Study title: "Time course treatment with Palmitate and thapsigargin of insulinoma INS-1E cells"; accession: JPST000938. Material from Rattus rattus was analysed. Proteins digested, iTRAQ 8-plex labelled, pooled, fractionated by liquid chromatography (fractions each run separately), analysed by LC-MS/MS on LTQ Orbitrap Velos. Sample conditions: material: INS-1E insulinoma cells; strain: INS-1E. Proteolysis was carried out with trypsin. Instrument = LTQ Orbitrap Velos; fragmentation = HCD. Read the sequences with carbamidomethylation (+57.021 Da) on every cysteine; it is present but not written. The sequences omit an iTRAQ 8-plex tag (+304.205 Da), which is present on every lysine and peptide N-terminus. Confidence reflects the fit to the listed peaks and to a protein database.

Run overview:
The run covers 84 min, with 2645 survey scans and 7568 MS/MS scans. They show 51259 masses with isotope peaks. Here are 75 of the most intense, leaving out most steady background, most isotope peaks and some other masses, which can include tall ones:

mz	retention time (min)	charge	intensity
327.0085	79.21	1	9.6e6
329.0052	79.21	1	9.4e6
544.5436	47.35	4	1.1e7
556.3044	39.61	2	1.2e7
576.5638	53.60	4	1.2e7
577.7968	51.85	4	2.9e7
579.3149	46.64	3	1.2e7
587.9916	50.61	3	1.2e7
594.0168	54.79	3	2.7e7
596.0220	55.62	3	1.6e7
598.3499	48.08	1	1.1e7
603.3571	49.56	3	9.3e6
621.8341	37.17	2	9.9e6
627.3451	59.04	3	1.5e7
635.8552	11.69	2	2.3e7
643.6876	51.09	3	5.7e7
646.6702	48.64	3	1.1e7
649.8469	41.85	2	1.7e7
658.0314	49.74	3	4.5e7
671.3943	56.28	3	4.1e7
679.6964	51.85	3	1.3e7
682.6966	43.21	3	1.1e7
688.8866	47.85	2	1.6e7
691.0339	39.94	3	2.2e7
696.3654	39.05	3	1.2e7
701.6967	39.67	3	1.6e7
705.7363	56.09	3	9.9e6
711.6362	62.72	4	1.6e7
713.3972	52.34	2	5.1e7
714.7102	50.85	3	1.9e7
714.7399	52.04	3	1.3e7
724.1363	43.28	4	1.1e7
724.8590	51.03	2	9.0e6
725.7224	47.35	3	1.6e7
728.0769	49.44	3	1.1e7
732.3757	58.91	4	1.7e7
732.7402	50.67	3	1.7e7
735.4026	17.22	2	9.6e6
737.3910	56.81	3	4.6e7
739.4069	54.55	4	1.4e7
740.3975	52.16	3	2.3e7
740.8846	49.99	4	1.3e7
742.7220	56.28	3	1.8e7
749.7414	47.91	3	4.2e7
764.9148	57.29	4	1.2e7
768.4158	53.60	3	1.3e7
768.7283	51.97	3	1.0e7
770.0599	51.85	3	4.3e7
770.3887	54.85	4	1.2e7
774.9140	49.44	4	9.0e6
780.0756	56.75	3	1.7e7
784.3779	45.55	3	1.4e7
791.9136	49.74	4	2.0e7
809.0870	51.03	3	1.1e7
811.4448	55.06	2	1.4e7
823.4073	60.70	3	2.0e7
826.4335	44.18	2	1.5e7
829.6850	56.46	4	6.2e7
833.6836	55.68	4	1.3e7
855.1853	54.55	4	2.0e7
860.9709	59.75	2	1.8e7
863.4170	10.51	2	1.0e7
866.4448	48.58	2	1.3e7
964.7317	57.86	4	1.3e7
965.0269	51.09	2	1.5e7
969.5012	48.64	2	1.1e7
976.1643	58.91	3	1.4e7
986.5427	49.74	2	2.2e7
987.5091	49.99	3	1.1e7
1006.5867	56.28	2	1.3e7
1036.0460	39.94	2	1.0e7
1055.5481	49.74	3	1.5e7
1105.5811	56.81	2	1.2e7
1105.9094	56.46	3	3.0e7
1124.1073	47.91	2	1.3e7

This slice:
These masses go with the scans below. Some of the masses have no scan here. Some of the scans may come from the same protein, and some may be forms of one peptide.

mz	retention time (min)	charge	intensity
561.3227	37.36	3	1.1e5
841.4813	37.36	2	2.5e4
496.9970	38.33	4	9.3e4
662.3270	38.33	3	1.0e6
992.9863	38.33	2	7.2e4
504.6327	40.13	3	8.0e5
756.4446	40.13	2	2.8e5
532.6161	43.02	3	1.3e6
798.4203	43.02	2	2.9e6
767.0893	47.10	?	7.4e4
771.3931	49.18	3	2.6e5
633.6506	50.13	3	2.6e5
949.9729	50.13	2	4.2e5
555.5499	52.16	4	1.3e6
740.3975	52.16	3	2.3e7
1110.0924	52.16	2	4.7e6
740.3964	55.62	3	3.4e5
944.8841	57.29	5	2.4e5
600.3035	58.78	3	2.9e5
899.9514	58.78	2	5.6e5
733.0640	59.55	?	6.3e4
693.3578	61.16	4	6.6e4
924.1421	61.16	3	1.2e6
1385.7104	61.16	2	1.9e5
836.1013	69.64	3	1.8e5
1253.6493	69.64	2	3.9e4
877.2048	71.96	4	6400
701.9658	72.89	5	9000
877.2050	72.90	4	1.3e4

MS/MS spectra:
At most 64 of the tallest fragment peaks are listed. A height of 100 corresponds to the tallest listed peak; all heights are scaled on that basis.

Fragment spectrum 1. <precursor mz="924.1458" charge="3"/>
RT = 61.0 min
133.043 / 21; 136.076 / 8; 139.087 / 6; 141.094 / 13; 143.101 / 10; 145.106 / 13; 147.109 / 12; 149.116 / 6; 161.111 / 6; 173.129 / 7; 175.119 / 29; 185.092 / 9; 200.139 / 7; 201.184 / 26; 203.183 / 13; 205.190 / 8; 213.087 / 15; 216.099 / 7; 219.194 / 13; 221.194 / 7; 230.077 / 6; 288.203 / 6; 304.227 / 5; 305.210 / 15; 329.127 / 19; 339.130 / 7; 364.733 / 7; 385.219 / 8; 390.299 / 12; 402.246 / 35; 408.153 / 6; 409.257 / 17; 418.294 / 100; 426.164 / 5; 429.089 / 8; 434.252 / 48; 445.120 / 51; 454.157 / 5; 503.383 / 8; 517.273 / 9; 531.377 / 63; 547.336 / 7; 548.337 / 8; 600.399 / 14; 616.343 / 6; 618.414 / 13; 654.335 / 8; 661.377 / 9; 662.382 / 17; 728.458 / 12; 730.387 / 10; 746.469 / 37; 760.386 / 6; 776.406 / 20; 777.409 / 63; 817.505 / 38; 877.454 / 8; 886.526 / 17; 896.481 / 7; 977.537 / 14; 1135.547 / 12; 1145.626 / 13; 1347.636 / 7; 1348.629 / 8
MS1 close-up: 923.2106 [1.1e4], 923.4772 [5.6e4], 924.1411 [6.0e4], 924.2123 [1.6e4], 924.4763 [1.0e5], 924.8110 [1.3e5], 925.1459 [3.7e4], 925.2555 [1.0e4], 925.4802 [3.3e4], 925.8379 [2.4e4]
Likeliest peptide: LISQACVSIFPDSGNFNVDNIR, probability 0.90
Fragment matches:
b1	418.29
b2	531.38
b5	817.51
b4	746.47
y3	402.25
y1	175.12
immonium C(cam)	133.04
internal PD	213.09
whole tag	305.21
b6	977.54
b3-H2O	600.40
b3	618.41
b8-H2O	1145.63
b4-H2O	728.46
y10	1135.55
a1	390.30
y6	730.39
y4	517.27
internal PD-CO	185.09
y12 iso1	1348.63
y3-NH3	385.22
a2	503.38
y7	877.45
internal SQ	216.10
y12	1347.64
y5	616.34
internal DN	230.08
y2	288.20

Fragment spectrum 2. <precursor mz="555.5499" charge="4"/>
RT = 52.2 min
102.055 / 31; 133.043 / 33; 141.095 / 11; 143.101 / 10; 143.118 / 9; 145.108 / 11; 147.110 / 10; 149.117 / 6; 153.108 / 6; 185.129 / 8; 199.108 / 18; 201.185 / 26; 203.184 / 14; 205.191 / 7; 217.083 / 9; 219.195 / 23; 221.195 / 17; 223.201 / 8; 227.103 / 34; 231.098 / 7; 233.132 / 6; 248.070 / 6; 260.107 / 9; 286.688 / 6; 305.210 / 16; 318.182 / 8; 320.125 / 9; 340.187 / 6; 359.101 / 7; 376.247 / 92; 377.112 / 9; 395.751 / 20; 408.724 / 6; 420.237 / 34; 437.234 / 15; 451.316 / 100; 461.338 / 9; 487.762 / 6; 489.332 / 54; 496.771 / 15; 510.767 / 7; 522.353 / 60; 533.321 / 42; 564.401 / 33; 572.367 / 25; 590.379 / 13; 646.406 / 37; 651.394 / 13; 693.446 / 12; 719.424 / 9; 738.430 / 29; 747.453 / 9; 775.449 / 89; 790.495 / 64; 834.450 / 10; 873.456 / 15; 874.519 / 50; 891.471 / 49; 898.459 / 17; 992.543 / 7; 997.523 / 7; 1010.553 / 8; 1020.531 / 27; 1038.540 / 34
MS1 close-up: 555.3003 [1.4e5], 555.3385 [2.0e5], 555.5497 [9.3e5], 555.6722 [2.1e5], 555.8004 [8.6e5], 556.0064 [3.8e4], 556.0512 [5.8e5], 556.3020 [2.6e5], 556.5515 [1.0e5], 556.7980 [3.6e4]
Likeliest peptide: ALTEDGFLAVCSEAK, probability 0.99
Fragment matches:
y1	451.32
b1	376.25
y2	522.35
b2	489.33
b6	891.47
b7	1038.54
immonium C(cam)	133.04
immonium E	102.06
y4	738.43
b7-H2O	1020.53
b3-H2O	572.37
y5	898.46
whole tag	305.21
b6-H2O	873.46
b3	590.38
y3	651.39
b5	834.45
internal DGF	320.13
internal VC	260.11
b4	719.42
a2	461.34
internal CSE	377.11
internal SE	217.08
a7	1010.55
internal GFL	318.18
internal LA	185.13
internal CSE-H2O	359.10
internal TE	231.10
y6	997.52
internal CS	248.07

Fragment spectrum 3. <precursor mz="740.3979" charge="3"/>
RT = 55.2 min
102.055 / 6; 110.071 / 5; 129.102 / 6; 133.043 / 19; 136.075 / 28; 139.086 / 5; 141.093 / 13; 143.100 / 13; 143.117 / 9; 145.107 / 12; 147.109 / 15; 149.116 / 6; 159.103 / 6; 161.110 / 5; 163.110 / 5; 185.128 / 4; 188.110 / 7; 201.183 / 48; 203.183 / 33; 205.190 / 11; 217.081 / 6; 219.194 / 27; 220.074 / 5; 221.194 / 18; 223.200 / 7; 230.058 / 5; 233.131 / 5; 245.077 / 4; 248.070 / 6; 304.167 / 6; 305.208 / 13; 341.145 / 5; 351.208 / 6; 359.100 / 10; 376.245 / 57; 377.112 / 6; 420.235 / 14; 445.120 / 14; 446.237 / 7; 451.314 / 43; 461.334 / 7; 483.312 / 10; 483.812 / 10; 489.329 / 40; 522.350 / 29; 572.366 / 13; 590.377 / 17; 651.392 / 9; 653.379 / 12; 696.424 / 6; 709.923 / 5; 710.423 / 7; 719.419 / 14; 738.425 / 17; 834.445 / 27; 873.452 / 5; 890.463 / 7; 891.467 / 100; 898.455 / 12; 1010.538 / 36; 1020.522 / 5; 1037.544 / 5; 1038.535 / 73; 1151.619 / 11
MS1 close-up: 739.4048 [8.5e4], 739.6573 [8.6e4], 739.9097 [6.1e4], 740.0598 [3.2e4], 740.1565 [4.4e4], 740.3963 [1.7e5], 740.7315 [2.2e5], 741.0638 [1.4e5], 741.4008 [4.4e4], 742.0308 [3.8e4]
The same neutral mass as scan 2, at another charge, but 3 min later. The peaks in common include that scan's b5, b6, b7, y1, y2, y3, y4 and y5.
Likeliest peptide: ALTEDGFLAVCSEAK, probability 0.99
Fragment matches:
b6	891.47
b7	1038.54
b1	376.25
y1	451.31
b2	489.33
a7	1010.54
y2	522.35
b5	834.45
immonium C(cam)	133.04
y4	738.43
b3	590.38
b4	719.42
b3-H2O	572.37
whole tag	305.21
y5	898.46
b8	1151.62
internal CSE-H2O	359.10
y3	651.39
a2	461.33
immonium E	102.06
internal CS	248.07
internal CSE	377.11
internal SE	217.08
internal CS-CO	220.07
b6-H2O	873.45
b7-H2O	1020.52
internal CS-H2O	230.06
internal ED	245.08
internal LA	185.13

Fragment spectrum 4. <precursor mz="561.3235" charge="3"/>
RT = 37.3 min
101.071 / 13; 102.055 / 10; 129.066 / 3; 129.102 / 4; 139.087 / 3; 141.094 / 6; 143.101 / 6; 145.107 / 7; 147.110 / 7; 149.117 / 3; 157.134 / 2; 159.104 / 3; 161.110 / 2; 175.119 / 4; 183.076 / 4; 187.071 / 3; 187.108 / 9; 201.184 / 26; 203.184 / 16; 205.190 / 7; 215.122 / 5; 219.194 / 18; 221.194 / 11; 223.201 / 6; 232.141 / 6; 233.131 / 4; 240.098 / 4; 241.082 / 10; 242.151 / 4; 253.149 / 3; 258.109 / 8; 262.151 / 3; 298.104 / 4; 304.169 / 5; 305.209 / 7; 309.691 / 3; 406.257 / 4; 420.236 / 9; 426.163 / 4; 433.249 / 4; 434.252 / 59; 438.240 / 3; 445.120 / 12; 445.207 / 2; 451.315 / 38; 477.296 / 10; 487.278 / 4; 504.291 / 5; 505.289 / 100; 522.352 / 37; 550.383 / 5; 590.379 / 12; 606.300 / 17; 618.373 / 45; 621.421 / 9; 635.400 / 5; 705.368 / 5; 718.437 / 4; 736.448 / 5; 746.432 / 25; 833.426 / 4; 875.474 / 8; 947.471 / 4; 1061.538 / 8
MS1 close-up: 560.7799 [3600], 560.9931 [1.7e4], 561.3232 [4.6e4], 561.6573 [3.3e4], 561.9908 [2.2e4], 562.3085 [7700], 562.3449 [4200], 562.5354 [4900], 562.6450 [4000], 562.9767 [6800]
Likeliest peptide: EALQEADVAK, probability 0.99
Fragment matches:
b2	505.29
b1	434.25
b3	618.37
y1	451.32
y2	522.35
b4	746.43
immonium Q	101.07
a3	590.38
immonium E	102.06
a2	477.30
y3	621.42
b7	1061.54
internal QE	258.11
b5	875.47
whole tag	305.21
y4	736.45
internal QE-H2O	240.10
a1	406.26
y4-H2O	718.44
b2-H2O	487.28
internal LQ	242.15
internal AD	187.07

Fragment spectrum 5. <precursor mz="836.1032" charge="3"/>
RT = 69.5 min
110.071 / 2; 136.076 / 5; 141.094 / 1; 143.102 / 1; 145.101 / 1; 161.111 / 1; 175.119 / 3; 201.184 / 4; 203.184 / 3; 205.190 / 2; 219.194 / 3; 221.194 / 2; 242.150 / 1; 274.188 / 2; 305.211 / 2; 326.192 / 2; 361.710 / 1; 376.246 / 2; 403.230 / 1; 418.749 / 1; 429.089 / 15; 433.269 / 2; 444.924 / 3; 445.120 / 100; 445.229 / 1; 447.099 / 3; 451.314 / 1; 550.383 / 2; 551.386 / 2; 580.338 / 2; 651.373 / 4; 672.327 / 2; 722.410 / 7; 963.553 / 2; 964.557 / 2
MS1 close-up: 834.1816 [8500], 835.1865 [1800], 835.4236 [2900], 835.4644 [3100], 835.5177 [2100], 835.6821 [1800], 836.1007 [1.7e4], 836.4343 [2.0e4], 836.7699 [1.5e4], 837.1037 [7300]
Likeliest peptide: AGFAALQLEYFFTAGPDEVR, probability 0.99
Fragment matches:
b5	722.41
immonium Y	136.08
b4	651.37
y1	175.12
b3	580.34
y2	274.19
b7 iso1	964.56
y6	672.33
b1	376.25
b2	433.27
whole tag	305.21
b7	963.55
y3	403.23

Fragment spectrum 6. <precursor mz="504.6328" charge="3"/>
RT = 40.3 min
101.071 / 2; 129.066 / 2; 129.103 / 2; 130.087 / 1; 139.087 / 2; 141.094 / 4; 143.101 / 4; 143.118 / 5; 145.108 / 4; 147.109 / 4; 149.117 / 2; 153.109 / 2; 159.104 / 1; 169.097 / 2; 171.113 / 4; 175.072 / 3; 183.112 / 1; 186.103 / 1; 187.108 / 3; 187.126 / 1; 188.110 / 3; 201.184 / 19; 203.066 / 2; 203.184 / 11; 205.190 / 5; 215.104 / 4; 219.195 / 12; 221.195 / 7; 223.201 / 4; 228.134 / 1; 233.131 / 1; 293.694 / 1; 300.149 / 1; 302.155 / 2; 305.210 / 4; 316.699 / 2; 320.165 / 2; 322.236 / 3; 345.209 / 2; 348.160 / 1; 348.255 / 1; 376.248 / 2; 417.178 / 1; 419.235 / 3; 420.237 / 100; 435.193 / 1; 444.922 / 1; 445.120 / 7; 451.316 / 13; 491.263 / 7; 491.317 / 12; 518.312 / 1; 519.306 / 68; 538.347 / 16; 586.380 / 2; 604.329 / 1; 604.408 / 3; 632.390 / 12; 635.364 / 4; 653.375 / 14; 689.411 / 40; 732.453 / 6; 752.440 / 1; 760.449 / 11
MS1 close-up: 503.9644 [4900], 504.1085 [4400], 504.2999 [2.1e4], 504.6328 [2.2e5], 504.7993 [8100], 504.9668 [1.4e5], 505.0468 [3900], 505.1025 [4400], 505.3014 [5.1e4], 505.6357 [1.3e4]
Likeliest peptide: DVIGAVDSK, probability 0.99
Fragment matches:
b1	420.24
b2	519.31
b4	689.41
y2	538.35
y3	653.38
y1	451.32
b3	632.39
b5	760.45
a5	732.45
internal IG-CO	143.12
y3-H2O	635.36
whole tag	305.21
internal VD	215.10
internal IG	171.11
internal DS-CO	175.07
internal VD-CO	187.11
internal GA-CO	101.07
internal GA	129.07
internal DS	203.07
internal GAV	228.13
y4	752.44

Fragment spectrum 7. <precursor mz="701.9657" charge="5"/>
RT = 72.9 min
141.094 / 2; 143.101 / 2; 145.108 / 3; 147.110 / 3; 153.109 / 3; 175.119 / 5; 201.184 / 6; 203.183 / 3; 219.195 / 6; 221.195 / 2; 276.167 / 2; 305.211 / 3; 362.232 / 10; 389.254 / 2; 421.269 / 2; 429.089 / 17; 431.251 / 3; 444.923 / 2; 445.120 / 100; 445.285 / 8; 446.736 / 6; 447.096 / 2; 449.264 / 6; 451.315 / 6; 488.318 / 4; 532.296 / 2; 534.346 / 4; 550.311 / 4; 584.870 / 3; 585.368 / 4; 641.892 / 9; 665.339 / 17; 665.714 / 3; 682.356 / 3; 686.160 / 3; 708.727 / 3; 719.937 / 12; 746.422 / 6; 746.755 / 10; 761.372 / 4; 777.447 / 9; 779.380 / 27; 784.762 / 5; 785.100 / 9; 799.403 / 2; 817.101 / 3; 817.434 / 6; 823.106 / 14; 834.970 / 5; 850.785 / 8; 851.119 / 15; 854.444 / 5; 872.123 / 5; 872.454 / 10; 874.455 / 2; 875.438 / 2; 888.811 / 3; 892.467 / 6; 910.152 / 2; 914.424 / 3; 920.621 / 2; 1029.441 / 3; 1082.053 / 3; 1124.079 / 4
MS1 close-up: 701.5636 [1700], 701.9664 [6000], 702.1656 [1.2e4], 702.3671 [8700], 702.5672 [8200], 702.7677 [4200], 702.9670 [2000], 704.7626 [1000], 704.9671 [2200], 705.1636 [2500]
Likeliest peptide: GSTDNLM[Oxidation]DDIERAVDDGVNTFKVLTR, probability 0.99
Fragment matches:
b5	779.38
b4	665.34
y19^3+	823.11
y10^2+	719.94
y20^3+ iso1	872.45
y17^3+ iso1	746.76
b1	362.23
y18^3+ iso1	785.10
y8^2+	641.89
y11^2+	777.45
b2	449.26
b6	892.47
y17^3+	746.42
y1	175.12
y12^2+	834.97
y20^3+	872.12
y18^3+	784.76
y4	488.32
y7^2+ iso1	585.37
y6^2+	534.35
b3	550.31
b5-H2O	761.37
b2-H2O	431.25
y7^2+	584.87
y15^3+	665.71
whole tag	305.21
y16^3+	708.73
b6-NH3	875.44
y2	276.17
a2	421.27
b3-H2O	532.30
y3	389.25
b6-H2O	874.46
y5	920.62

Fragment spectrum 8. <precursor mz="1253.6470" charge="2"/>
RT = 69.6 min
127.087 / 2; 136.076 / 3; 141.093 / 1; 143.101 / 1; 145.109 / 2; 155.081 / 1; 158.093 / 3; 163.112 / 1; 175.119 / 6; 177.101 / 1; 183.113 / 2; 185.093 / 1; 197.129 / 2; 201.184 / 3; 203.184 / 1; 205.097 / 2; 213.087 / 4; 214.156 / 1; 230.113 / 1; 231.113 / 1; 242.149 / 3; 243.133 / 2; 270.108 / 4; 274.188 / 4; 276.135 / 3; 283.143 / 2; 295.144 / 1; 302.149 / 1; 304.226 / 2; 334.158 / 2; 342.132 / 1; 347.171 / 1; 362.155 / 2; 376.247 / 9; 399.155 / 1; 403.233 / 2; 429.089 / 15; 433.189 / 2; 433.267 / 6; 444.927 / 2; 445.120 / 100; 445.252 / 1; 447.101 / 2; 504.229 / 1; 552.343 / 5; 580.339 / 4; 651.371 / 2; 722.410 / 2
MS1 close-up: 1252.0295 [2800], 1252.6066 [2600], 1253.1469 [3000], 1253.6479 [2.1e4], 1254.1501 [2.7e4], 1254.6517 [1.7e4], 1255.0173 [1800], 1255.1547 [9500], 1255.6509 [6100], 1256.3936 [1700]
Same neutral mass as scan 5, in a different charge state and at about the same time. Shared peaks include scan 5's b1, b2, b3, b4, b5, y1, y2 and y3.
Likeliest peptide: AGFAALQLEYFFTAGPDEVR, probability 0.90
Fragment matches:
b1	376.25
y1	175.12
b2	433.27
a3	552.34
y2	274.19
b3	580.34
internal GPD	270.11
immonium Y	136.08
internal GFA	276.14
y1-NH3	158.09
b4	651.37
b5	722.41
y3	403.23
internal PDE	342.13
internal GFAA	347.17
internal TAG	230.11
internal GPDE	399.16

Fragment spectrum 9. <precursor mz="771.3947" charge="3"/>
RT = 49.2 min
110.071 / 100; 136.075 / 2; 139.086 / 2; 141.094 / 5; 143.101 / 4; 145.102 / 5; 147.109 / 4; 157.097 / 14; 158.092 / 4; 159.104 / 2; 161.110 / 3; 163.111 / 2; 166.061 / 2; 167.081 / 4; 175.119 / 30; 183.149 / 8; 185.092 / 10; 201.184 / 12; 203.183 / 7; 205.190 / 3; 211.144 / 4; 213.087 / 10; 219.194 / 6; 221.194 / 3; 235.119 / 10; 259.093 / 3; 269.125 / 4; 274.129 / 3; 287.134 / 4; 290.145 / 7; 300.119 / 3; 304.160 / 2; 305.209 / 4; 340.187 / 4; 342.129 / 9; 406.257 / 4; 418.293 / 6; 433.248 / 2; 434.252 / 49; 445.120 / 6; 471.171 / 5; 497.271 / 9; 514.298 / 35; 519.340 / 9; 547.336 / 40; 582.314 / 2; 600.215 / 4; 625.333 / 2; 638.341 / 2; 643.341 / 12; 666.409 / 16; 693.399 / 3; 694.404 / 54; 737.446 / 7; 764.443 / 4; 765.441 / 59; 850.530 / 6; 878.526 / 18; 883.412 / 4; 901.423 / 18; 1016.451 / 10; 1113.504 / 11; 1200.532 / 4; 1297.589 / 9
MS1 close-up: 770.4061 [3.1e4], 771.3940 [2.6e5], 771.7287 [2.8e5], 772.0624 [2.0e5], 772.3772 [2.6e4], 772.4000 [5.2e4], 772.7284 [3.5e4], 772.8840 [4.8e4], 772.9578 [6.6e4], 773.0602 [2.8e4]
Likeliest peptide: ELFALHPSPDEEEPIER, probability 0.99
Fragment matches:
immonium H	110.07
b4	765.44
b3	694.40
b1	434.25
b2	547.34
y4	514.30
y1	175.12
y7	901.42
b5	878.53
a3	666.41
internal PS-CO	157.10
y5	643.34
y9	1113.50
internal PD	213.09
internal PS	185.09
y8	1016.45
internal HP	235.12
a2	519.34
y4-NH3	497.27
y11	1297.59
internal PDE	342.13
internal PI-CO	183.15
a4	737.45
a5	850.53
internal PDEE	471.17
internal PI	211.14
y2-NH3	287.13
internal PDEEE	600.22
y1-NH3	158.09
a1	406.26
whole tag	305.21
internal EPI	340.19
internal PS-H2O	167.08
y10	1200.53
y15^2+	883.41
internal SPD	300.12
internal EE	259.09
y2	304.16
y5-H2O	625.33

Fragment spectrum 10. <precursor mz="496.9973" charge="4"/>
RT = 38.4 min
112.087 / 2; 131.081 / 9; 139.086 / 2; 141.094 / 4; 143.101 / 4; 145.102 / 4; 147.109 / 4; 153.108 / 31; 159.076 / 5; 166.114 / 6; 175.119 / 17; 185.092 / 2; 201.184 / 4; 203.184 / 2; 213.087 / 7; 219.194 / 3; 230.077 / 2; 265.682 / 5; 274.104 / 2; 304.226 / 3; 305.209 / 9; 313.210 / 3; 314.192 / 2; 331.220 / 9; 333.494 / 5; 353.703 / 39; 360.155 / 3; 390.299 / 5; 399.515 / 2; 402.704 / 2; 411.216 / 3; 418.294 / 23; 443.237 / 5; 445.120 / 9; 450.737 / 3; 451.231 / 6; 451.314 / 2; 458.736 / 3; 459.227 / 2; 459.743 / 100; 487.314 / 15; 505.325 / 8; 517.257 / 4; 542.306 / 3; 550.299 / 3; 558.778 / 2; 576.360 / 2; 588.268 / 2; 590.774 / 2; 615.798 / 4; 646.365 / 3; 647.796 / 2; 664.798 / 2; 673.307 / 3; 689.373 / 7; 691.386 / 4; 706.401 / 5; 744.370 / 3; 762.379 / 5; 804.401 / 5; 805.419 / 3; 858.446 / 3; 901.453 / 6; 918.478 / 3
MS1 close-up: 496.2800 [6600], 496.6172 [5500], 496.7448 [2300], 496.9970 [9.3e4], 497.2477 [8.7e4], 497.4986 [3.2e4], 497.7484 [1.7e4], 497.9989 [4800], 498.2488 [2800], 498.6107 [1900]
Likeliest peptide: LSADNM[Oxidation]DPDFVERR, probability 0.99
Fragment matches:
y7^2+	459.74
y5^2+	353.70
b1	418.29
y1	175.12
b2-H2O	487.31
whole tag	305.21
internal SA-CO	131.08
y2	331.22
b2	505.33
internal DP	213.09
y5-NH3	689.37
y2^2+	166.11
y7-NH3^2+	451.23
y7-NH3	901.45
internal SA	159.08
y3-NH3	443.24
y5	706.40
y6-NH3	804.40
a1	390.30
b4	691.39
y10-CH4SO^2+	615.80
y8^2+	517.26
y4-NH3	542.31
y6^2+	411.22
internal PDFVER	744.37
y7	918.48
internal PDF	360.16
y2-H2O	313.21
y7-H2O^2+	450.74
y9-CH4SO^2+	558.78
internal SAD	274.10
internal DN	230.08
internal DP-CO	185.09
y2-NH3	314.19
immonium R-NH3	112.09
internal PDFV	459.23
internal PDFVE	588.27
y6-NH3^2+	402.70
y9^2+	590.77
b3	576.36
y10^2+	647.80

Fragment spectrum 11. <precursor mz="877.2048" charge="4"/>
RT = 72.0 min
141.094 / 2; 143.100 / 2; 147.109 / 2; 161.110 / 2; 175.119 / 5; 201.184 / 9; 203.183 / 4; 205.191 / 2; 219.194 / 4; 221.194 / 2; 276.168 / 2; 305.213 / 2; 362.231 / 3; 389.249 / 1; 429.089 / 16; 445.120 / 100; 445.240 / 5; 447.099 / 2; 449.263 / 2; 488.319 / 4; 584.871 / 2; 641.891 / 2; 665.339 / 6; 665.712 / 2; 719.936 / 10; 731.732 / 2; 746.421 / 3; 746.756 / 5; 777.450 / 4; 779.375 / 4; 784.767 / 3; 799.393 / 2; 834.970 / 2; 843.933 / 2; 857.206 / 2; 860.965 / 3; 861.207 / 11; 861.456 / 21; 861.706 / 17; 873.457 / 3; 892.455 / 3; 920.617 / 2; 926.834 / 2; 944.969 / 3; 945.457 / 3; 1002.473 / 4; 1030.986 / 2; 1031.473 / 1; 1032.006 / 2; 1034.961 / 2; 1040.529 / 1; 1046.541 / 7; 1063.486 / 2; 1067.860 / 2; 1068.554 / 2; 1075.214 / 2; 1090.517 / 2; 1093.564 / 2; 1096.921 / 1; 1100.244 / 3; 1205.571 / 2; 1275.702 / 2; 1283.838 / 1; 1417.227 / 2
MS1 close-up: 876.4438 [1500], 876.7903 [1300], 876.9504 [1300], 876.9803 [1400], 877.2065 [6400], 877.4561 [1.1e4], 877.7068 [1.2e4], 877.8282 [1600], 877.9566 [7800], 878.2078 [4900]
Same neutral mass as scan 7, at another charge. The peaks in common include that scan's y7^2+, y8^2+, y10^2+, y11^2+, y12^2+, y15^3+, y17^3+ and y18^3+.
Likeliest peptide: GSTDNLM[Oxidation]DDIERAVDDGVNTFKVLTR, probability 0.99
Fragment matches:
precursor-CH4SO^4+ iso1	861.46
precursor-CH4SO^4+ iso2	861.71
precursor-CH4SO^4+	861.21
y10^2+	719.94
b4	665.34
y17^3+ iso1	746.76
y1	175.12
y4	488.32
b5	779.38
y11^2+	777.45
y18^3+	784.77
y17^3+	746.42
b6	892.46
b1	362.23
y5	920.62
whole tag	305.21
y8^2+	641.89
b8-CH4SO	1090.52
y2	276.17
y7^2+	584.87
y15^3+	665.71
b2	449.26
b9-CH4SO	1205.57
y12^2+	834.97
y3	389.25

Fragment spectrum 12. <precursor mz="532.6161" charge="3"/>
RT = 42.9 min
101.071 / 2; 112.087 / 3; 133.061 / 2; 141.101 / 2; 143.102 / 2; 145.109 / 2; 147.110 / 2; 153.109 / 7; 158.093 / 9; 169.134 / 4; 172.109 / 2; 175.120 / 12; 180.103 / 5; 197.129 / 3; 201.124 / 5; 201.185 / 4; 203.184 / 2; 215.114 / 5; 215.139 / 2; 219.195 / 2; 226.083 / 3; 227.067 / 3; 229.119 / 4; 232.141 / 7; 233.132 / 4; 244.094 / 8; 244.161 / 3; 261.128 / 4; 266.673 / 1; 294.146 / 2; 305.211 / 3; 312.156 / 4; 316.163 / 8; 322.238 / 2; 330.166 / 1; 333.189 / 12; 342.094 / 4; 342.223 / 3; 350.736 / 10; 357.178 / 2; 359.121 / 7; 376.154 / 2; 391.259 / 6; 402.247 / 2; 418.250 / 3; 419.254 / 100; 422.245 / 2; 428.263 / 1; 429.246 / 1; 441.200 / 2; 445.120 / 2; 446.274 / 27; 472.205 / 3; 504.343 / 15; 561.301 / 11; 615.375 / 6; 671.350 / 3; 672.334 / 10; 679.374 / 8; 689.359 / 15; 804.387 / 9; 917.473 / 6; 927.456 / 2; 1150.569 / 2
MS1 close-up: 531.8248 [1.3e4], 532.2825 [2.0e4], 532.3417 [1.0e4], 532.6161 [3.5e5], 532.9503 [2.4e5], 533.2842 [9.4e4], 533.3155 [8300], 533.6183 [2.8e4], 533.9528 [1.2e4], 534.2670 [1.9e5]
Likeliest peptide: NIM[Oxidation]LDQDITGR, probability 0.99
Fragment matches:
b1	419.25
y4	446.27
a2	504.34
y6	689.36
y3	333.19
y1	175.12
y5	561.30
y6-NH3	672.33
y7	804.39
y1-NH3	158.09
internal DQ	244.09
b3	679.37
y3-NH3	316.16
internal DQD	359.12
y2	232.14
b3-CH4SO	615.38
a1	391.26
y8	917.47
y2-NH3	215.11
internal LD-CO	201.12
internal LD	229.12
internal IM[Oxidation]	261.13
internal IM[Oxidation]-CO	233.13
internal DIT-H2O	312.16
y6-H2O	671.35
whole tag	305.21
internal IT-H2O	197.13
immonium R-NH3	112.09
internal LDQD	472.21
internal LDQ	357.18
internal IT	215.14
immonium Q	101.07
b7	1150.57
internal M[Oxidation]LD	376.15
y4-NH3	429.25
internal DIT	330.17
y4-H2O	428.26

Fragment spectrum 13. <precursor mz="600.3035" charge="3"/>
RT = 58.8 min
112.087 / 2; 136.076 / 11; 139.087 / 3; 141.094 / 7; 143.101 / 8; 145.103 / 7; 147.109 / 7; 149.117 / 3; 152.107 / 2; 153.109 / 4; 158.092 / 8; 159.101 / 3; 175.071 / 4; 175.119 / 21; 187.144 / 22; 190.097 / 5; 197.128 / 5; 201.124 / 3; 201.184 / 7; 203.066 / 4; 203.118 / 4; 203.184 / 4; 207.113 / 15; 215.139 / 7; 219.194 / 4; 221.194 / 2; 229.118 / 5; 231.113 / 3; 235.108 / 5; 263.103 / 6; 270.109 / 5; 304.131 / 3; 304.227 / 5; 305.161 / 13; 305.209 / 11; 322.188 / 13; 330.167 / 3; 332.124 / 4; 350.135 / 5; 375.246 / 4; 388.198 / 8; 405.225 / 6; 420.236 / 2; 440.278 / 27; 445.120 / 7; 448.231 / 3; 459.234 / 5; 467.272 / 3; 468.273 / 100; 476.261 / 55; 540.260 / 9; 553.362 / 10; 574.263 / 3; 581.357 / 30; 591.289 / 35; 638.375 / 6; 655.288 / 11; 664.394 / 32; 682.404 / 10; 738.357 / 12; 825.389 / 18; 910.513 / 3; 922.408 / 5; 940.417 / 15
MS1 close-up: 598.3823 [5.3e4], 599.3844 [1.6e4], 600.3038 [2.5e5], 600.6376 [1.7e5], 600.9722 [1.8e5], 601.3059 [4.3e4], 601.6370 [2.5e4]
Likeliest peptide: YLTLDSFDAM[Oxidation]FR, probability 0.99
Fragment matches:
b1	468.27
y4-CH4SO	476.26
y5-CH4SO	591.29
b3-H2O	664.39
b2	581.36
a1	440.28
internal LT-CO	187.14
y1	175.12
y7-CH4SO	825.39
y8-CH4SO	940.42
y2-NH3	305.16
y2	322.19
y6-CH4SO	738.36
whole tag	305.21
immonium Y	136.08
y5	655.29
b3	682.40
a2	553.36
y4	540.26
y1-NH3	158.09
internal LT	215.14
internal FD	263.10
y3-CH4SO	405.23
internal LT-H2O	197.13
internal DSF	350.14
internal LD	229.12
y3^2+	235.11
y3-CH4SO^2+	203.12
internal DS-CO	175.07
internal DS	203.07
internal DSF-H2O	332.12
b5	910.51
internal TLD	330.17
internal LD-CO	201.12
immonium R-NH3	112.09

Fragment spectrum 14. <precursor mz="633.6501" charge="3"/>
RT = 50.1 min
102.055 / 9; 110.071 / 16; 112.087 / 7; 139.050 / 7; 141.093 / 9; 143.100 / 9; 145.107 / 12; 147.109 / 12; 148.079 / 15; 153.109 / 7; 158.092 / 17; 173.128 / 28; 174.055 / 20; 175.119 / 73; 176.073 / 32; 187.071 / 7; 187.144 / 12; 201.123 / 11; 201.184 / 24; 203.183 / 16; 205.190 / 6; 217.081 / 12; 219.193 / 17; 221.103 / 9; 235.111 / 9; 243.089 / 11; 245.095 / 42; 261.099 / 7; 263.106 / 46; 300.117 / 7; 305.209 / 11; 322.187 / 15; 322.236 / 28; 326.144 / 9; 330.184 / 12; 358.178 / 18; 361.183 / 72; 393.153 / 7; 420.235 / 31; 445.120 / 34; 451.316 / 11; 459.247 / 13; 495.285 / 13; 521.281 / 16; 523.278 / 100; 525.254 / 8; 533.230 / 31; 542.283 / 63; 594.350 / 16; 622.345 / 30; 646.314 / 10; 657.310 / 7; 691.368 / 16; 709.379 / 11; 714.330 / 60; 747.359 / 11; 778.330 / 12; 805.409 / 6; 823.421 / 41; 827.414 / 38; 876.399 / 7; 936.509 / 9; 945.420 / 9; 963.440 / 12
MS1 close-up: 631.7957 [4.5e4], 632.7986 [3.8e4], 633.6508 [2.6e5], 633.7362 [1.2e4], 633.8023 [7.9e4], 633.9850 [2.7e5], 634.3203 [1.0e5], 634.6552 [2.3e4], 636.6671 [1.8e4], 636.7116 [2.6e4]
Likeliest peptide: W[Dioxidation]VSNISETLGDGER, probability 0.90
Fragment matches:
b1	523.28
y1	175.12
y3	361.18
b4	823.42
y5	533.23
b2	622.35
y1-NH3	158.09
a2	594.35
b3-H2O	691.37
a1	495.29
y9	963.44
y7	747.36
b3	709.38
whole tag	305.21
y6	646.31
immonium E	102.06
y9-H2O	945.42
b5	936.51
immonium R-NH3	112.09
y8	876.40
b4-H2O	805.41

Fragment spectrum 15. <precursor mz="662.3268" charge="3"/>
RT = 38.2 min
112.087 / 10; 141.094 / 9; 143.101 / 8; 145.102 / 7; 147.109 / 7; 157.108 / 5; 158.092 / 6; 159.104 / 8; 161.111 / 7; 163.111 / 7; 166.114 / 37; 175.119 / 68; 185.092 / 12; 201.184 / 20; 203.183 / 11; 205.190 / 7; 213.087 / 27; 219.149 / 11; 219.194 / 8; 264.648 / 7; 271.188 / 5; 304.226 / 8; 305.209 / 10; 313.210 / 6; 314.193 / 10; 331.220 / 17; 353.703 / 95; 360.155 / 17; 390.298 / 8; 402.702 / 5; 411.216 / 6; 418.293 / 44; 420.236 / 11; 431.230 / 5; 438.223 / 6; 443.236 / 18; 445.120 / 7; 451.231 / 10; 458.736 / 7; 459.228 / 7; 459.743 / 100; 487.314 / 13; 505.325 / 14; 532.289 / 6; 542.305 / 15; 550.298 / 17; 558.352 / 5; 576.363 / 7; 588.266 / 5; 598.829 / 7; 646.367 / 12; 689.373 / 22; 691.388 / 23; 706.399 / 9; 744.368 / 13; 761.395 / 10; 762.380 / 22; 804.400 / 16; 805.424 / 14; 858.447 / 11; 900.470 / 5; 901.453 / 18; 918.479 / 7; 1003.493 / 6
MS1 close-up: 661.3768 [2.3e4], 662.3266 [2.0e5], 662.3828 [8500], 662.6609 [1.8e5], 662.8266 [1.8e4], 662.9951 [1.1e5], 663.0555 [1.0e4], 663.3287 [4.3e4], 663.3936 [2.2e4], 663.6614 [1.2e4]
Same neutral mass as scan 10, at another charge and at about the same time. Recurring here: scan 10's y1, y2, y2^2+, y5, y5^2+, y6^2+, y7 and y7^2+.
Likeliest peptide: LSADNM[Oxidation]DPDFVERR, probability 0.99
Fragment matches:
y7^2+	459.74
y5^2+	353.70
y1	175.12
b1	418.29
y2^2+	166.11
internal DP	213.09
b4	691.39
y5-NH3	689.37
y3-NH3	443.24
y7-NH3	901.45
y2	331.22
internal PDF	360.16
y6-NH3	804.40
y4-NH3	542.31
b2	505.33
b2-H2O	487.31
internal PDFVER	744.37
internal DP-CO	185.09
y7-NH3^2+	451.23
whole tag	305.21
immonium R-NH3	112.09
y2-NH3	314.19
y5	706.40
a1	390.30
internal PDFV	459.23
y7	918.48
b3	576.36
internal FVER	532.29
y6^2+	411.22
y2-H2O	313.21
y1-NH3	158.09
b7-CH4SO	1003.49
b3-H2O	558.35
internal PDFVE	588.27
y1-H2O	157.11
y6-NH3^2+	402.70
y7-H2O	900.47

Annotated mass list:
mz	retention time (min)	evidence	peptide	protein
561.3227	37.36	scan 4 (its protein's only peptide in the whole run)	EALQEADVAK	Dlg5 (rests on one peptide)
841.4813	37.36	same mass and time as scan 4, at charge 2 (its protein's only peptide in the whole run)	EALQEADVAK	Dlg5 (rests on one peptide)
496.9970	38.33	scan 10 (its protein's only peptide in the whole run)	LSADNM[Oxidation]DPDFVERR	Snx4 (rests on one peptide)
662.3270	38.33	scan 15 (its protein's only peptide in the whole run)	LSADNM[Oxidation]DPDFVERR	Snx4 (rests on one peptide)
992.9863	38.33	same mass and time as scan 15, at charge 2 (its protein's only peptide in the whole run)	LSADNM[Oxidation]DPDFVERR	Snx4 (rests on one peptide)
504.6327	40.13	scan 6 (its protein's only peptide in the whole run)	DVIGAVDSK	Akap13 (rests on one peptide)
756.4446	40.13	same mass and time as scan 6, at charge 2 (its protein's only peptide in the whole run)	DVIGAVDSK	Akap13 (rests on one peptide)
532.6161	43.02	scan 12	NIM[Oxidation]LDQDITGR	Dst
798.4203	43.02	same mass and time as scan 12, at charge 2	NIM[Oxidation]LDQDITGR	Dst
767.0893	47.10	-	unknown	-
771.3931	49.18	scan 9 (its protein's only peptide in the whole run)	ELFALHPSPDEEEPIER	Dock7 (rests on one peptide)
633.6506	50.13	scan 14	W[Dioxidation]VSNISETLGDGER	Dst
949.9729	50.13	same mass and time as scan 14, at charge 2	W[Dioxidation]VSNISETLGDGER	Dst
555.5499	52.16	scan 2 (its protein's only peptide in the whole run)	ALTEDGFLAVCSEAK	Asns (rests on one peptide)
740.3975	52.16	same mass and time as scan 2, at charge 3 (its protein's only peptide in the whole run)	ALTEDGFLAVCSEAK	Asns (rests on one peptide)
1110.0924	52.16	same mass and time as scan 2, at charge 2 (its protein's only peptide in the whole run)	ALTEDGFLAVCSEAK	Asns (rests on one peptide)
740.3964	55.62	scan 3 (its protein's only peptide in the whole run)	ALTEDGFLAVCSEAK	Asns (rests on one peptide)
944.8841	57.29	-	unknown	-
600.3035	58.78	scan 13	YLTLDSFDAM[Oxidation]FR	Cyfip1
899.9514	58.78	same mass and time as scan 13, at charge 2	YLTLDSFDAM[Oxidation]FR	Cyfip1
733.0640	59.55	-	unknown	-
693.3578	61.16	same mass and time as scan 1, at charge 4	LISQACVSIFPDSGNFNVDNIR	Cct8
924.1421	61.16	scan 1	LISQACVSIFPDSGNFNVDNIR	Cct8
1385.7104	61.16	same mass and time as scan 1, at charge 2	LISQACVSIFPDSGNFNVDNIR	Cct8
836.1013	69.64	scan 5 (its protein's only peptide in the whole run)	AGFAALQLEYFFTAGPDEVR	Ola1 (rests on one peptide)
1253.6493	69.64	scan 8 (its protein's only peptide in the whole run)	AGFAALQLEYFFTAGPDEVR	Ola1 (rests on one peptide)
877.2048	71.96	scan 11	GSTDNLM[Oxidation]DDIERAVDDGVNTFKVLTR	Cct8
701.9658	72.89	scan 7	GSTDNLM[Oxidation]DDIERAVDDGVNTFKVLTR	Cct8
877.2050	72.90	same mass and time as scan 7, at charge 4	GSTDNLM[Oxidation]DDIERAVDDGVNTFKVLTR	Cct8

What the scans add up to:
- Scans 1, 7 and 11: 2 peptides of T-complex protein 1 subunit theta (Cct8, D4ACB8, Rattus norvegicus). These scans cover residues 182-203 and 379-404 of its 548 residues.
- Scans 12 and 14: 2 peptides of Dystonin (Dst, A0A8I5ZQD4, Rattus norvegicus). These scans cover residues 1629-1642 and 4293-4303 of its 7701 residues.